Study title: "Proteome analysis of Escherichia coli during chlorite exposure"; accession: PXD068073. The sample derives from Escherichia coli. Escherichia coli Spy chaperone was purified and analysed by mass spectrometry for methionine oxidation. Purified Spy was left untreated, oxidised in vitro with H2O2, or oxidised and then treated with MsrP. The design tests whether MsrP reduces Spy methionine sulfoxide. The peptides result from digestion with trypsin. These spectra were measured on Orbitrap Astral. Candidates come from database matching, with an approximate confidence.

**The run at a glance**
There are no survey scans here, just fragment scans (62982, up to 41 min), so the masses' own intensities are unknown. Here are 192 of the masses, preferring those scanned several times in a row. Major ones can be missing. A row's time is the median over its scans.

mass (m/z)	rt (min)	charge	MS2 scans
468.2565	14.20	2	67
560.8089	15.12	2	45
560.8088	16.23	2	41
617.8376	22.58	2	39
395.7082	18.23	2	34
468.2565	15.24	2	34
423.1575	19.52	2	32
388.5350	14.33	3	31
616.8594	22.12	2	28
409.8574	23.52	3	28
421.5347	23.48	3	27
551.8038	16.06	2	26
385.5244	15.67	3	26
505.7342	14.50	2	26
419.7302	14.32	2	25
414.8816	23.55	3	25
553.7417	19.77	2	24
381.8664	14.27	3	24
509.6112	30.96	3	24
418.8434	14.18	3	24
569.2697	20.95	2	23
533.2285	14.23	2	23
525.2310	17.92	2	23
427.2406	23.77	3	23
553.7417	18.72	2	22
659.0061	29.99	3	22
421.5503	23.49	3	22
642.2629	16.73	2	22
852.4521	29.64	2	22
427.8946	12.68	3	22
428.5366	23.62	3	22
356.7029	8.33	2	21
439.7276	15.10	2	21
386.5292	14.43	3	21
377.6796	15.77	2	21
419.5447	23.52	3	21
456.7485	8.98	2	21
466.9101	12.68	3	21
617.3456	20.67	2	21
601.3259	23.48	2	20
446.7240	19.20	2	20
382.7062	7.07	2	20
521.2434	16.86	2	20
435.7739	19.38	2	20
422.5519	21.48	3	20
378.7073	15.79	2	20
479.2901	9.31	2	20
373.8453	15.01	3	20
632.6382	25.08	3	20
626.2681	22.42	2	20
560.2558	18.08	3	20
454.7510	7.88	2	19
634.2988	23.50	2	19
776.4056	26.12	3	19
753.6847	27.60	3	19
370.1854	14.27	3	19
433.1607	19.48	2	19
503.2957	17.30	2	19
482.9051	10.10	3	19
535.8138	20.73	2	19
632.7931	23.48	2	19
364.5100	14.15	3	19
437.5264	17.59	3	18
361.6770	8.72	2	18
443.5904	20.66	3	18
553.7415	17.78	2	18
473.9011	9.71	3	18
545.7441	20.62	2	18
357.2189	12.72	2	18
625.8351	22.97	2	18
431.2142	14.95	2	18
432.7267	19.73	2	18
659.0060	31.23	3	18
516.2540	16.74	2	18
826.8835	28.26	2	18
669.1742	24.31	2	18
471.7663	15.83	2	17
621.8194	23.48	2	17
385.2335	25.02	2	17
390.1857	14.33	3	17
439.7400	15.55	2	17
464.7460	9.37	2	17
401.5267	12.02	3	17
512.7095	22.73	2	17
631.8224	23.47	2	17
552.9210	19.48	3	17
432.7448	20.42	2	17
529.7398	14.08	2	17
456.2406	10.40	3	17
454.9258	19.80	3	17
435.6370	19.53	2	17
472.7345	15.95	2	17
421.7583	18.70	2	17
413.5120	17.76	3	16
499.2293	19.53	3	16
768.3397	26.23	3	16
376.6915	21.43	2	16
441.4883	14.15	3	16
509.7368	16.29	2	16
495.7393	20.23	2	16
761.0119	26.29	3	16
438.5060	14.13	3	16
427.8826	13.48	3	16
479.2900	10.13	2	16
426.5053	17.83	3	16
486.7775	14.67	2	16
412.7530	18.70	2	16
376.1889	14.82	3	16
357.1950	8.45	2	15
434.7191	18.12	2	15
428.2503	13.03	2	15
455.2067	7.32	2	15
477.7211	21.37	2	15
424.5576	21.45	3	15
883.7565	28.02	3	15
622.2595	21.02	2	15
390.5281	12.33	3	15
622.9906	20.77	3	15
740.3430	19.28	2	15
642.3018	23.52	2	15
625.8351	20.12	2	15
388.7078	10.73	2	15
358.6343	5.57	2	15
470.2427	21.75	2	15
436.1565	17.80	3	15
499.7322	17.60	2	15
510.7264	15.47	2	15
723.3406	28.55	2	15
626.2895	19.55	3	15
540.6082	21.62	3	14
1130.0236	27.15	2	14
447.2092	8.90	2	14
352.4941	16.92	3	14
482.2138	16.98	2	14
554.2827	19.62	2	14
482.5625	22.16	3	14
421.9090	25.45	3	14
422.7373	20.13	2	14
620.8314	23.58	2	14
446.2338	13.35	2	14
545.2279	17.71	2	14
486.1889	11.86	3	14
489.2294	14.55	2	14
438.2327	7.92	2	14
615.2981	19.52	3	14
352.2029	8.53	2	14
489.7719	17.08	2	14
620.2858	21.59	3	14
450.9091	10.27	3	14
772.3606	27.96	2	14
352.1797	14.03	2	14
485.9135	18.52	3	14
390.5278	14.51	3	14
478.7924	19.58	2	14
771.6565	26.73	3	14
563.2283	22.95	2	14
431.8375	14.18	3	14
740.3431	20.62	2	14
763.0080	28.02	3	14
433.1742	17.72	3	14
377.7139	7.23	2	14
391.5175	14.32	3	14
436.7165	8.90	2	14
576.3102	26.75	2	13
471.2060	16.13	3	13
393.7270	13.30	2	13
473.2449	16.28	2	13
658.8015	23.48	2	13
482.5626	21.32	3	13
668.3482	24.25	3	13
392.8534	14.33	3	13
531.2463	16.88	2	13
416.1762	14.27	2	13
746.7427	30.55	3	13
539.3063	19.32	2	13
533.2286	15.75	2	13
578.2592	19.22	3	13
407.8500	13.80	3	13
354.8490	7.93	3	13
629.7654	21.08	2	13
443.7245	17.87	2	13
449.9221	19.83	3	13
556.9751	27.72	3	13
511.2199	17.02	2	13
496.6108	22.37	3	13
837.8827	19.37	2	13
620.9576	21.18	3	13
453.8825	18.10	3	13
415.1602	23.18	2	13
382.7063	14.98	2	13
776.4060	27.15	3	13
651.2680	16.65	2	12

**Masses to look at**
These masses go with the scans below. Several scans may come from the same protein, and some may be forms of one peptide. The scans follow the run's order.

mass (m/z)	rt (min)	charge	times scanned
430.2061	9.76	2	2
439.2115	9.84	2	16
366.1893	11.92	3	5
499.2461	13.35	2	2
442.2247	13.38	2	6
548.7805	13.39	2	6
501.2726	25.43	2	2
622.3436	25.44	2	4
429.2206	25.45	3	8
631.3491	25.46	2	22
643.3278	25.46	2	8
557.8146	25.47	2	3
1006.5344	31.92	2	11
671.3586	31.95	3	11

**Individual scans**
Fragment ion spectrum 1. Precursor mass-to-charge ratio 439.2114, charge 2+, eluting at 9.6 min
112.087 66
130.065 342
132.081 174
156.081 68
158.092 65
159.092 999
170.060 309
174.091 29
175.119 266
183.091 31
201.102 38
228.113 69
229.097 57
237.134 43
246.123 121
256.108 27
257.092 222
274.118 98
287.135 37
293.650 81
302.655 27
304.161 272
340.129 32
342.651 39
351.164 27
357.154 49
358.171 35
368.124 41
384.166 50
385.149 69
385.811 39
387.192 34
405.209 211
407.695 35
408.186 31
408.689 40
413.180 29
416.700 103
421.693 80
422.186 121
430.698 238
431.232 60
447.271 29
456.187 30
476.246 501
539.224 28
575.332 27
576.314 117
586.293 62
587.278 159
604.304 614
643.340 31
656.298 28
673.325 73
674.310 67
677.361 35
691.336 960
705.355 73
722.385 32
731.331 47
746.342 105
Rank 1: WSQATER 0.99
Assigned peaks:
- y1, 175.119
- y2, 304.161
- y3, 405.209
- y4, 476.246
- y5, 604.304
- y5²⁺, 302.655
- y6, 691.336
- b2, 274.118
- y1-NH3, 158.092
- y2-NH3, 287.135
- y5-H2O, 586.293
- y5-NH3, 587.278
- y5-H2O²⁺, 293.650
- y6-H2O, 673.325
- y6-NH3, 674.310
- b2-H2O, 256.108
- b3-H2O, 384.166
- b3-NH3, 385.149
- b4-NH3, 456.187
- a2, 246.123
- p-NH3²⁺, 430.698
- immonium R-NH3, 112.087
- immonium W, 159.092

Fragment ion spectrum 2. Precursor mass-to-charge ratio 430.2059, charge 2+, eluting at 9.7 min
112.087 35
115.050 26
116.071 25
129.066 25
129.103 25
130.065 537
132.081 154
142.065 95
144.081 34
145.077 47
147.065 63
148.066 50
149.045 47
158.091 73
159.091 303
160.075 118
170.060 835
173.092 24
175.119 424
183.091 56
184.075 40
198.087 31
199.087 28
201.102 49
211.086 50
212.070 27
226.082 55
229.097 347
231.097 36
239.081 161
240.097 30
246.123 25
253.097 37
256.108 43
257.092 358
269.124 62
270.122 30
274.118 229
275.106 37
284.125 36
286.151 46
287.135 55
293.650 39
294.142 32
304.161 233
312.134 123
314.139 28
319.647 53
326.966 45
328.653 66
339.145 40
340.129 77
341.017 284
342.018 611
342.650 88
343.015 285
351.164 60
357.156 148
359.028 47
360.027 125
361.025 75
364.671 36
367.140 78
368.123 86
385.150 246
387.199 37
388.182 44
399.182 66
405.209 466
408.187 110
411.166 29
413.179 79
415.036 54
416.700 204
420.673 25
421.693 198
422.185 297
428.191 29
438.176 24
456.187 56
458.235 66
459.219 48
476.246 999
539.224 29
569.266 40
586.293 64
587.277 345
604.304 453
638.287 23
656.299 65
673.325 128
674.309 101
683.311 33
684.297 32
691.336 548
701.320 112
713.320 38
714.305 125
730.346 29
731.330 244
Rank 1: unidentified

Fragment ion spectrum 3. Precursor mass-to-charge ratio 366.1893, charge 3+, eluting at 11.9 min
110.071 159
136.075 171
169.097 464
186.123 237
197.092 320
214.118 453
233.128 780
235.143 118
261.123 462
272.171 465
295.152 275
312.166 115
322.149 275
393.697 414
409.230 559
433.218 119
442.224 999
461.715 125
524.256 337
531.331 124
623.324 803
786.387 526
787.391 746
Rank 1: VNPYVDHPR 0.99
Assigned peaks:
- y2, 272.171
- y3, 409.230
- y4, 524.256
- y5, 623.324
- y5²⁺, 312.166
- y6, 786.387
- y6²⁺, 393.697
- y7²⁺, 442.224
- y7³⁺, 295.152
- b2, 214.118
- y7-H2O²⁺, 433.218
- b2-NH3, 197.092
- a2, 186.123
- int. PY-CO, 233.128
- int. PY, 261.123
- immonium H, 110.071
- immonium Y, 136.075

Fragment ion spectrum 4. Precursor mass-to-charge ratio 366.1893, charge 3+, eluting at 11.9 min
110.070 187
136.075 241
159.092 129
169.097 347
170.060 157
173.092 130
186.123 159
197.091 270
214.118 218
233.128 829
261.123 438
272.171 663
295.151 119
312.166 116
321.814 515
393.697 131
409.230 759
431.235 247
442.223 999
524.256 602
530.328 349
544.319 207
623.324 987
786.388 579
The same precursor as scan 3 and at about the same time. Shared peaks include that scan's y3, y4, y5, y5²⁺, y6, y6²⁺, y7²⁺ and y7³⁺.
Rank 1: VNPYVDHPR 0.99
Assigned peaks:
- y2, 272.171
- y3, 409.230
- y4, 524.256
- y5, 623.324
- y5²⁺, 312.166
- y6, 786.388
- y6²⁺, 393.697
- y7²⁺, 442.223
- y7³⁺, 295.151
- b2, 214.118
- b2-NH3, 197.091
- a2, 186.123
- int. PY-CO, 233.128
- int. PY, 261.123
- immonium H, 110.070
- immonium Y, 136.075

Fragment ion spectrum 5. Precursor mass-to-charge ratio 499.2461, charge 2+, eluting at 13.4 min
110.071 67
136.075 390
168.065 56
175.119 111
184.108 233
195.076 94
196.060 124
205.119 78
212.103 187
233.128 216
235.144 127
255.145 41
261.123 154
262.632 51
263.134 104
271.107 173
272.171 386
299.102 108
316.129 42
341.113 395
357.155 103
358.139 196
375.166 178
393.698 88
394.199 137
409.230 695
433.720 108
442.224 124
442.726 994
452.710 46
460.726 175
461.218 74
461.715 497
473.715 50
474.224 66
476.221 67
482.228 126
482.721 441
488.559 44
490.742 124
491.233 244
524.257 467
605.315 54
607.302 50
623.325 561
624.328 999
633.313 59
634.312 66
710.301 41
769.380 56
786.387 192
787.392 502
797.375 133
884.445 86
Relative to scan 3, the neutral mass is about 99.07 Da lighter. Recurring here: that scan's y2, y3, y4, y5, y6, y6²⁺ and y7²⁺. Moved by the same mass, divided by the ion's charge: scan 3's y5²⁺ to 262.632 (y4²⁺ here).
Rank 1: NPYVDHPR 0.99
Assigned peaks:
- y1, 175.119
- y2, 272.171
- y3, 409.230
- y4, 524.257
- y4²⁺, 262.632
- y5, 623.325
- y6, 786.387
- y6²⁺, 393.698
- y7²⁺, 442.224
- b2, 212.103
- b3, 375.166
- y2-NH3, 255.145
- y5-H2O, 605.315
- b2-NH3, 195.076
- b3-H2O, 357.155
- b3-NH3, 358.139
- a2, 184.108
- int. PY-CO, 233.128
- int. PY, 261.123
- immonium H, 110.071
- immonium Y, 136.075

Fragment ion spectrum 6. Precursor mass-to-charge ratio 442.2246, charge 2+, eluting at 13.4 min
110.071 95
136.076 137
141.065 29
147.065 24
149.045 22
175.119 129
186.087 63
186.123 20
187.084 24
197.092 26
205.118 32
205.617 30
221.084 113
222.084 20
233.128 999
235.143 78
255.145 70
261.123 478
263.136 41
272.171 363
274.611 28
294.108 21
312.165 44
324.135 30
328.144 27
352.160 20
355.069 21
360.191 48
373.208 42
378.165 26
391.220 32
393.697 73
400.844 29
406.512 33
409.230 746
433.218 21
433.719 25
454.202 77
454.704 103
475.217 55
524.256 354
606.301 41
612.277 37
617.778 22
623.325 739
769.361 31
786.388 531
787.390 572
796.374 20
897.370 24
Against scan 5, this peptide measures about 114.04 Da lighter. Shared peaks include scan 5's y1, y2, y3, y4, y5, y6 and y6²⁺. Moved by the same mass: scan 5's b3 to 261.123 (b2 here).
Rank 1: PYVDHPR 0.99
Assigned peaks:
- y1, 175.119
- y2, 272.171
- y3, 409.230
- y4, 524.256
- y5, 623.325
- y5²⁺, 312.165
- y6, 786.388
- y6²⁺, 393.697
- b2, 261.123
- b3, 360.191
- b4, 475.217
- b5, 612.277
- y2-NH3, 255.145
- y3-H2O, 391.220
- y5-NH3, 606.301
- y6-NH3, 769.361
- a2, 233.128
- p-H2O²⁺, 433.218
- int. VDH, 352.160
- int. YVD, 378.165
- immonium H, 110.071
- immonium Y, 136.076

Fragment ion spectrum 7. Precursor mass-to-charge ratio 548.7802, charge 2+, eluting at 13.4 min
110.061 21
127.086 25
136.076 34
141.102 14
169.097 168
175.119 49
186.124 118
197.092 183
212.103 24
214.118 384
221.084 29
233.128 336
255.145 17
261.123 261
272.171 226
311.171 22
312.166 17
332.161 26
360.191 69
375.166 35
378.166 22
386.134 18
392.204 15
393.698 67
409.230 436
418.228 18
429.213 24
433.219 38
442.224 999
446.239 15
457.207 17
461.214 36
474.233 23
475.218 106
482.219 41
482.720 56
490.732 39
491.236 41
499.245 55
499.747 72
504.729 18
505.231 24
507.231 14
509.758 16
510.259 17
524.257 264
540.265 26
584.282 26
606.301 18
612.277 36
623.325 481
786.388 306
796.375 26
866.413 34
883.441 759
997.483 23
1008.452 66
Same neutral mass as scan 3, in a different charge state. The peaks in common include scan 3's y2, y3, y4, y5, y5²⁺, y6, y6²⁺ and y7²⁺.
Rank 1: VNPYVDHPR 0.99
Assigned peaks:
- y1, 175.119
- y2, 272.171
- y3, 409.230
- y4, 524.257
- y5, 623.325
- y5²⁺, 312.166
- y6, 786.388
- y6²⁺, 393.698
- y7, 883.441
- y7²⁺, 442.224
- y8, 997.483
- y8²⁺, 499.245
- b2, 214.118
- b3, 311.171
- b4, 474.233
- y2-NH3, 255.145
- y3-NH3, 392.204
- y4-NH3, 507.231
- y5-NH3, 606.301
- y7-NH3, 866.413
- y7-H2O²⁺, 433.219
- y8-NH3²⁺, 490.732
- b2-NH3, 197.092
- b4-NH3, 457.207
- a2, 186.124
- a4, 446.239
- p-NH3²⁺, 540.265
- int. NP, 212.103
- int. PY-CO, 233.128
- int. PY, 261.123
- int. PYV, 360.191
- int. NPY, 375.166
- int. YVD, 378.166
- int. PYVD, 475.218
- int. PYVDH, 612.277
- immonium Y, 136.076
- y8-NH3²⁺ 13C, 491.236

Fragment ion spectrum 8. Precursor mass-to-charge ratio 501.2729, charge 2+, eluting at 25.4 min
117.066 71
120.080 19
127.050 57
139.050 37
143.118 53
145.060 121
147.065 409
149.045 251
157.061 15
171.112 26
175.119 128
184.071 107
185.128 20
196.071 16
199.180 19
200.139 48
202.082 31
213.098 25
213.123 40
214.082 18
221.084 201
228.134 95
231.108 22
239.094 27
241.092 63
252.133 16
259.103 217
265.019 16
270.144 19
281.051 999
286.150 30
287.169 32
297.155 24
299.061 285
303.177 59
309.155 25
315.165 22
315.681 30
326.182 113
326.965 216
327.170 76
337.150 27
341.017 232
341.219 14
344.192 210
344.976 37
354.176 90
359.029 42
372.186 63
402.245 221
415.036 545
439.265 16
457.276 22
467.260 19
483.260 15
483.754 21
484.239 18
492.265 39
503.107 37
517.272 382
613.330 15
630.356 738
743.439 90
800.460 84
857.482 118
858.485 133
Rank 1: GSGGILDVQR 0.99
Assigned peaks:
- y1, 175.119
- y2, 303.177
- y3, 402.245
- y4, 517.272
- y5, 630.356
- y5²⁺, 315.681
- y6, 743.439
- y7, 800.460
- y8, 857.482
- b2, 145.060
- b3, 202.082
- b4, 259.103
- b5, 372.186
- y2-NH3, 286.150
- y5-NH3, 613.330
- b2-H2O, 127.050
- b3-H2O, 184.071
- b4-H2O, 241.092
- b5-H2O, 354.176
- b6-H2O, 467.260
- a2, 117.066
- a4, 231.108
- a5, 344.192
- p-H2O²⁺, 492.265
- int. GGI, 228.134
- int. SGGI, 315.165
- int. GGIL, 341.219

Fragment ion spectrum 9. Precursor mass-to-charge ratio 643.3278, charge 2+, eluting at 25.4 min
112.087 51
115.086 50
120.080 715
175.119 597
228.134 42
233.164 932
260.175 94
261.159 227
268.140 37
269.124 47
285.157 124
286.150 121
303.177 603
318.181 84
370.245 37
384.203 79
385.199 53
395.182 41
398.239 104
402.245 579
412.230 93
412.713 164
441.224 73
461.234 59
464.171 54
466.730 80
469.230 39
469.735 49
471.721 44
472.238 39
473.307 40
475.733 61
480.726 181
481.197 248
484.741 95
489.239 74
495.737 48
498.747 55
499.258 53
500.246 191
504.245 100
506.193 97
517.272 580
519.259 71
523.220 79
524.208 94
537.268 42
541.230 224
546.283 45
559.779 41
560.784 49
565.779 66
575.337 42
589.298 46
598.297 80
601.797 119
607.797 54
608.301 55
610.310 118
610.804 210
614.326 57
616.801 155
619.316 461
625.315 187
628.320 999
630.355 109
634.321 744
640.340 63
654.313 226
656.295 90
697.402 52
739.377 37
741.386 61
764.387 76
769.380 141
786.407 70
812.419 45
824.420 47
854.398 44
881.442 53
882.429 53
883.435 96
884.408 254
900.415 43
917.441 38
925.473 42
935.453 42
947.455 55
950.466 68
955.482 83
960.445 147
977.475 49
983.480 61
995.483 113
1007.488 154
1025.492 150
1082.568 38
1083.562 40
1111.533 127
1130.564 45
Rank 1: none found

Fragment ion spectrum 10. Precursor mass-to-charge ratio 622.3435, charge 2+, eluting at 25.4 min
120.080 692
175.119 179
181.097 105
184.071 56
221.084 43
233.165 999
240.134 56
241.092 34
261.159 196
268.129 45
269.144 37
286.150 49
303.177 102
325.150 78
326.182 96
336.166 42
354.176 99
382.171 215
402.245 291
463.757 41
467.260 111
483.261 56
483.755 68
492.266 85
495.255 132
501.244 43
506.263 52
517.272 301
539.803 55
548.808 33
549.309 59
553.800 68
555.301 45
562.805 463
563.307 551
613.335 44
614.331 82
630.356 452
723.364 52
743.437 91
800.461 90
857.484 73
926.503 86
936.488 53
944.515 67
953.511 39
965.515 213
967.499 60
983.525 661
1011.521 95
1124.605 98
Against scan 8, the neutral mass is about 242.14 Da heavier. Shared peaks include that scan's y1, y2, y3, y4, y5, y6, y7 and y8. Shifted by that mass: scan 8's b4 to 501.244 (b6 here), b5 to 614.331 (b7 here).
Rank 1: FIGS(-h2o)GGILDVQR 0.90
Assigned peaks:
- y1, 175.119
- y2, 303.177
- y3, 402.245
- y4, 517.272
- y5, 630.356
- y6, 743.437
- y7, 800.461
- y8, 857.484
- y9, 926.503
- y9²⁺, 463.757
- y10, 983.525
- y10²⁺, 492.266
- y11²⁺, 548.808
- b2, 261.159
- b6, 501.244
- b7, 614.331
- y2-NH3, 286.150
- y10-H2O, 965.515
- y10-H2O²⁺, 483.261
- y10-NH3²⁺, 483.755
- y11-H2O²⁺, 539.803
- a2, 233.165
- p-H2O²⁺, 613.335
- int. GS(-h2o)G, 184.071
- int. IGS(-h2o), 240.134
- int. GS(-h2o)GG, 241.092
- immonium F, 120.080

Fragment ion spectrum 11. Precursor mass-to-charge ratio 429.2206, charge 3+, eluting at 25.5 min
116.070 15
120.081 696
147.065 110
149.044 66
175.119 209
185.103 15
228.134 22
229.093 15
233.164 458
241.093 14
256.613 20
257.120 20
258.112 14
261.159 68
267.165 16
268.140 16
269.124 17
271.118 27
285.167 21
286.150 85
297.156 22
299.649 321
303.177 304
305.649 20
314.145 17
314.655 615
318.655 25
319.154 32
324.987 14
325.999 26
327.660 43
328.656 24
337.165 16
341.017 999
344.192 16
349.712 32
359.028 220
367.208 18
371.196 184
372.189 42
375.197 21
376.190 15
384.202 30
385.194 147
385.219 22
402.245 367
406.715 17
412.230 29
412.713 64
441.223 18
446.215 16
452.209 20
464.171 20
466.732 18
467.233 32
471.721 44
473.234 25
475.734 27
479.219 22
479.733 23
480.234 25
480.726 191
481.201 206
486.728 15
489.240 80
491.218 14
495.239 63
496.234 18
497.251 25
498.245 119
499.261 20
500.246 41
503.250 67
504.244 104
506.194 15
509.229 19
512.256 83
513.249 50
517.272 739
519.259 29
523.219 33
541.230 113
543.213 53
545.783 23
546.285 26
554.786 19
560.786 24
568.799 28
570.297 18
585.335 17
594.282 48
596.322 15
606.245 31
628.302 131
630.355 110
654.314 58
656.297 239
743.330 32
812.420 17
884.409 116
Relative to scan 10, the neutral mass is about 41.97 Da heavier. Recurring here: that scan's b2, y1, y2 and y3. Moved by the same mass, divided by the ion's charge: that scan's y10²⁺ to 513.249.
Rank 1: FIGSGGILDVQR with an aluminium ion in place of three protons (+23.958 Da); the site is not settled 0.90
Assigned peaks:
- y1, 175.119
- y2, 303.177
- y3, 402.245
- y4, 541.230
- y4²⁺, 271.118
- y5, 654.314
- y5²⁺, 327.660
- y6²⁺, 384.202
- y7²⁺, 412.713
- y8²⁺, 441.223
- y10²⁺, 513.249
- b2, 261.159
- b6, 519.259
- b9, 884.409
- y2-H2O, 285.167
- y2-NH3, 286.150
- y3-NH3, 385.219
- y4-H2O, 523.219
- y5-H2O²⁺, 318.655
- y6-H2O²⁺, 375.197
- y9-H2O²⁺, 475.734
- y10-H2O²⁺, 504.244
- y11-H2O²⁺, 560.786
- a2, 233.164
- int. GGI, 228.134
- immonium F, 120.081

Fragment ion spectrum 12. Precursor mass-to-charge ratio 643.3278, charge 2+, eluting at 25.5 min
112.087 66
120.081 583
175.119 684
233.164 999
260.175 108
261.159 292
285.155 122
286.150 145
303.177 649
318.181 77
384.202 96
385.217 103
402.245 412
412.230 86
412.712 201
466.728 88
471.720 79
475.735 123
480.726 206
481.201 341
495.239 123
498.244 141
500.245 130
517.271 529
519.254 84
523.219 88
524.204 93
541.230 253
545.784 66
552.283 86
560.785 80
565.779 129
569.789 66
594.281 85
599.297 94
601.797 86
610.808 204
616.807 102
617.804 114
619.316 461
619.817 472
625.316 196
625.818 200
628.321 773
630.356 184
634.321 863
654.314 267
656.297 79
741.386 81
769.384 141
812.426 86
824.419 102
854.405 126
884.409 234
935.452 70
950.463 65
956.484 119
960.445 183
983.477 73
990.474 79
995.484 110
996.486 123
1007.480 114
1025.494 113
Same neutral mass and time as scan 11, whose b6, b9, y2, y3, y4, y5, y6²⁺ and y7²⁺ recur. So this is probably the same peptide, although on its own this scan gives no match.
Rank 1: none found

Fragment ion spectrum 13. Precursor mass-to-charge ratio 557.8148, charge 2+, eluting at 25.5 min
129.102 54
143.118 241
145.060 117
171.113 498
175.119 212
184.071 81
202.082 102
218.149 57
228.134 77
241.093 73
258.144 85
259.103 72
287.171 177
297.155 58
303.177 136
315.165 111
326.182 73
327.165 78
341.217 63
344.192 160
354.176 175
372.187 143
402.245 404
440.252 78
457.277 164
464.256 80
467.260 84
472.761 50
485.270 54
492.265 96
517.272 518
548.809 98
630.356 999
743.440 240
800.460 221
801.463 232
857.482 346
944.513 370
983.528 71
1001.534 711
Against scan 8, this peptide measures about 113.08 Da heavier. Recurring here: scan 8's y1, y2, y3, y4, y5, y6, y7 and y8. Moved by the same mass: scan 8's b2 to 258.144 (b3 here), b3 to 315.165 (b4 here), b4 to 372.187 (b5 here), b5 to 485.270 (b6 here).
Rank 1: IGSGGILDVQR 0.99
Assigned peaks:
- y1, 175.119
- y2, 303.177
- y3, 402.245
- y4, 517.272
- y5, 630.356
- y6, 743.440
- y7, 800.460
- y8, 857.482
- y9, 944.513
- y9²⁺, 472.761
- y10, 1001.534
- b2, 171.113
- b3, 258.144
- b4, 315.165
- b5, 372.187
- b6, 485.270
- y10-H2O, 983.528
- y10-H2O²⁺, 492.265
- b4-H2O, 297.155
- b5-H2O, 354.176
- b6-H2O, 467.260
- a2, 143.118
- a4, 287.171
- a5, 344.192
- a6, 457.277
- p-H2O²⁺, 548.809
- int. GS, 145.060
- int. GSG-H2O, 184.071
- int. GSG, 202.082
- int. VQ, 228.134
- int. GSGG, 259.103
- int. GGIL, 341.217

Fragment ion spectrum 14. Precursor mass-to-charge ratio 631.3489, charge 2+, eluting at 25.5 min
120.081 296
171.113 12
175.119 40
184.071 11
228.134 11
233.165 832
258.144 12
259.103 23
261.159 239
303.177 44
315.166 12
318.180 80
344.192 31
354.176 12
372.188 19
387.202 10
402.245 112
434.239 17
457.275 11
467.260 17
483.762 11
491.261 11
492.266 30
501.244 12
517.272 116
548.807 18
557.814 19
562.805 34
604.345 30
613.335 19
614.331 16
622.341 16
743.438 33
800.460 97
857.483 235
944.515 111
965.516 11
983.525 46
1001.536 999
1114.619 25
Compared with scan 10, this peptide measures about 18.01 Da heavier. The peaks in common include that scan's b2, y1, y2, y3, y4, y6, y7 and y8. Shifted by that mass, divided by the ion's charge: that scan's y9 to 944.515, y10 to 1001.536, y11²⁺ to 557.814.
Rank 1: FIGSGGILDVQR 0.99
Assigned peaks:
- y1, 175.119
- y2, 303.177
- y3, 402.245
- y4, 517.272
- y6, 743.438
- y7, 800.460
- y8, 857.483
- y9, 944.515
- y10, 1001.536
- y11, 1114.619
- y11²⁺, 557.814
- b2, 261.159
- b3, 318.180
- y5-NH3, 613.335
- y10-H2O, 983.525
- y10-H2O²⁺, 492.266
- y11-H2O²⁺, 548.807
- b4-H2O, 387.202
- b6-H2O, 501.244
- b7-H2O, 614.331
- a2, 233.165
- p-H2O²⁺, 622.341
- int. IG, 171.113
- int. VQ, 228.134
- int. IGS, 258.144
- int. GSGG, 259.103
- int. IGSG, 315.166
- immonium F, 120.081

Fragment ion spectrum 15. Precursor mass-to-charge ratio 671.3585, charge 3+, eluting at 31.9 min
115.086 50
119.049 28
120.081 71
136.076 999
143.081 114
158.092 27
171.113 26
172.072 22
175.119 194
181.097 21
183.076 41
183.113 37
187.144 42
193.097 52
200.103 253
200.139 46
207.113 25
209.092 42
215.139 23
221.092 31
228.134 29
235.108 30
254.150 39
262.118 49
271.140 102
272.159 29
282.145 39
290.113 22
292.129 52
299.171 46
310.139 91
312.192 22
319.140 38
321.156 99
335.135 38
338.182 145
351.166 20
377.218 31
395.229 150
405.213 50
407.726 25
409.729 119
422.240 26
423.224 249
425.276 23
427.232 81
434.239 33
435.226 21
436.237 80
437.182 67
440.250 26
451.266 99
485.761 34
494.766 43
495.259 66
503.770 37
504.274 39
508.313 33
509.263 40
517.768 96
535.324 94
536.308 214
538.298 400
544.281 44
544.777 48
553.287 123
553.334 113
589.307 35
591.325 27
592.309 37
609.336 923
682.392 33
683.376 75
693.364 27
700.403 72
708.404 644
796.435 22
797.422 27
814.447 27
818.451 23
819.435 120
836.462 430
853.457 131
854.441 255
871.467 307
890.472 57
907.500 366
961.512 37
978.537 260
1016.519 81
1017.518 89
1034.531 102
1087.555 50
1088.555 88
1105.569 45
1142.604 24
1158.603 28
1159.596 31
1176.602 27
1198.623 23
Rank 1: QPTLLFNGYAAQVASLYR 0.99
Assigned peaks:
- y1, 175.119
- y2, 338.182
- y3, 451.266
- y4, 538.298
- y5, 609.336
- y6, 708.404
- y7, 836.462
- y8, 907.500
- y9, 978.537
- y11, 1198.623
- b4, 440.250
- b5, 553.334
- b6, 700.403
- b7, 814.447
- b8, 871.467
- b9, 1034.531
- b10, 1105.569
- b11, 1176.602
- y1-NH3, 158.092
- y2-NH3, 321.156
- y3-NH3, 434.239
- y5-H2O, 591.325
- y5-NH3, 592.309
- y7-H2O, 818.451
- y7-NH3, 819.435
- y7-H2O²⁺, 409.729
- y8-NH3, 890.472
- y9-NH3, 961.512
- b2-NH3, 209.092
- b3-NH3, 310.139
- b4-H2O, 422.240
- b4-NH3, 423.224
- b5-H2O, 535.324
- b5-NH3, 536.308
- b6-H2O, 682.392
- b6-NH3, 683.376
- b7-H2O, 796.435
- b7-NH3, 797.422
- b8-H2O, 853.457
- b8-NH3, 854.441
- b9-H2O, 1016.519
- b10-H2O, 1087.555
- b11-H2O, 1158.603
- a3, 299.171
- int. AA-CO, 115.086
- int. AA, 143.081
- int. VA, 171.113
- int. NG, 172.072
- int. TL-CO, 187.144
- int. GY-CO, 193.097
- int. AQ, 200.103
- int. QV-CO, 200.139
- int. YA-CO, 207.113
- int. TL, 215.139
- int. GY, 221.092
- int. QV, 228.134
- int. YA, 235.108
- int. ASL-H2O, 254.150
- int. FN, 262.118
- int. AAQ, 271.140
- int. ASL, 272.159
- int. GYA, 292.129
- int. PTL, 312.192
- int. FNG, 319.140
- int. NGY, 335.135
- int. PTLL, 425.276
- int. ASLY, 435.226
- immonium F, 120.081
- immonium Y, 136.076
- b9-H2O 13C, 1017.518

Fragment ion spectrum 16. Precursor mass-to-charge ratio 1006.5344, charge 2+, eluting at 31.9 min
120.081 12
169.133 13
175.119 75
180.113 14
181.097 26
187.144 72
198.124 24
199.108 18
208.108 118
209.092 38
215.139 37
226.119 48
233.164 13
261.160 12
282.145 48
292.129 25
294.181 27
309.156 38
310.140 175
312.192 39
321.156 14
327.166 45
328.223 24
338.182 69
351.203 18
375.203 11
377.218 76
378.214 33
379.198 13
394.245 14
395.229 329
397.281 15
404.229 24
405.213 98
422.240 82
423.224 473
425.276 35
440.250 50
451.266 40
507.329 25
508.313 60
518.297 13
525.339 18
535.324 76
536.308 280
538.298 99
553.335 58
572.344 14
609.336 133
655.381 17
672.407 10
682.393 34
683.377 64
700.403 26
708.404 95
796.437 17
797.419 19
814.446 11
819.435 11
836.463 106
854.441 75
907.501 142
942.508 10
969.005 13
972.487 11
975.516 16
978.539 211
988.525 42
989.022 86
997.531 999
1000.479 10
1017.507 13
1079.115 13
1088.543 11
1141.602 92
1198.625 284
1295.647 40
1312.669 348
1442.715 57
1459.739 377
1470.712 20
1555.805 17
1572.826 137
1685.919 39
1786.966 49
Same neutral mass as scan 15, at another charge and at about the same time. Recurring here: scan 15's y3, y4, y5, y6, y7, y8, y9 and y11.
Rank 1: QPTLLFNGYAAQVASLYR 0.99
Assigned peaks:
- y1, 175.119
- y2, 338.182
- y3, 451.266
- y4, 538.298
- y5, 609.336
- y6, 708.404
- y7, 836.463
- y8, 907.501
- y9, 978.539
- y10, 1141.602
- y11, 1198.625
- y12, 1312.669
- y13, 1459.739
- y14, 1572.826
- y17²⁺, 942.508
- b2, 226.119
- b3, 327.166
- b4, 440.250
- b5, 553.335
- b6, 700.403
- b7, 814.446
- y2-NH3, 321.156
- y7-NH3, 819.435
- y12-NH3, 1295.647
- y13-NH3, 1442.715
- y14-NH3, 1555.805
- b2-H2O, 208.108
- b2-NH3, 209.092
- b3-H2O, 309.156
- b3-NH3, 310.140
- b4-H2O, 422.240
- b4-NH3, 423.224
- b5-H2O, 535.324
- b5-NH3, 536.308
- b6-H2O, 682.393
- b6-NH3, 683.377
- b7-H2O, 796.437
- b7-NH3, 797.419
- b8-NH3, 854.441
- b9-NH3, 1017.507
- b10-NH3, 1088.543
- a2, 198.124
- a5, 525.339
- a6, 672.407
- p-H2O²⁺, 997.531
- int. PT-H2O, 181.097
- int. TL-CO, 187.144
- int. PT, 199.108
- int. TL, 215.139
- int. LF-CO, 233.164
- int. LF, 261.160
- int. GYA, 292.129
- int. PTL-H2O, 294.181
- int. PTL, 312.192
- int. TLL, 328.223
- int. LFN, 375.203
- int. PTLL, 425.276
- int. PTLLF, 572.344
- immonium F, 120.081

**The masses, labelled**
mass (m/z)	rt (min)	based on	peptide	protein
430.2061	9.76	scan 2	no label	-
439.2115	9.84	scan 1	WSQATER	msrP
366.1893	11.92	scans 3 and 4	VNPYVDHPR	msrP
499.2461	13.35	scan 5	NPYVDHPR	msrP
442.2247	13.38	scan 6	PYVDHPR	msrP
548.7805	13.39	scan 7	VNPYVDHPR	msrP
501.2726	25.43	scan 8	GSGGILDVQR	msrP
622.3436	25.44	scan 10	FIGS(-h2o)GGILDVQR	msrP
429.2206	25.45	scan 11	FIGSGGILDVQR with an aluminium ion in place of three protons (+23.958 Da) (unlocalised)	msrP
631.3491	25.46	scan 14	FIGSGGILDVQR	msrP
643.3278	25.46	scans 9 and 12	no label	-
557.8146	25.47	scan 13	IGSGGILDVQR	msrP
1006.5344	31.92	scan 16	QPTLLFNGYAAQVASLYR	msrP
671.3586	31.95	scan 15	QPTLLFNGYAAQVASLYR	msrP

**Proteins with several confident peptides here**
- Scans 1, 3, 4, 5, 6, 7, 8, 10, 11, 13, 14, 15 and 16: 8 peptides of Protein-methionine-sulfoxide reductase catalytic subunit MsrP (msrP, P76342). These scans cover residues 281-326 of its 334 residues.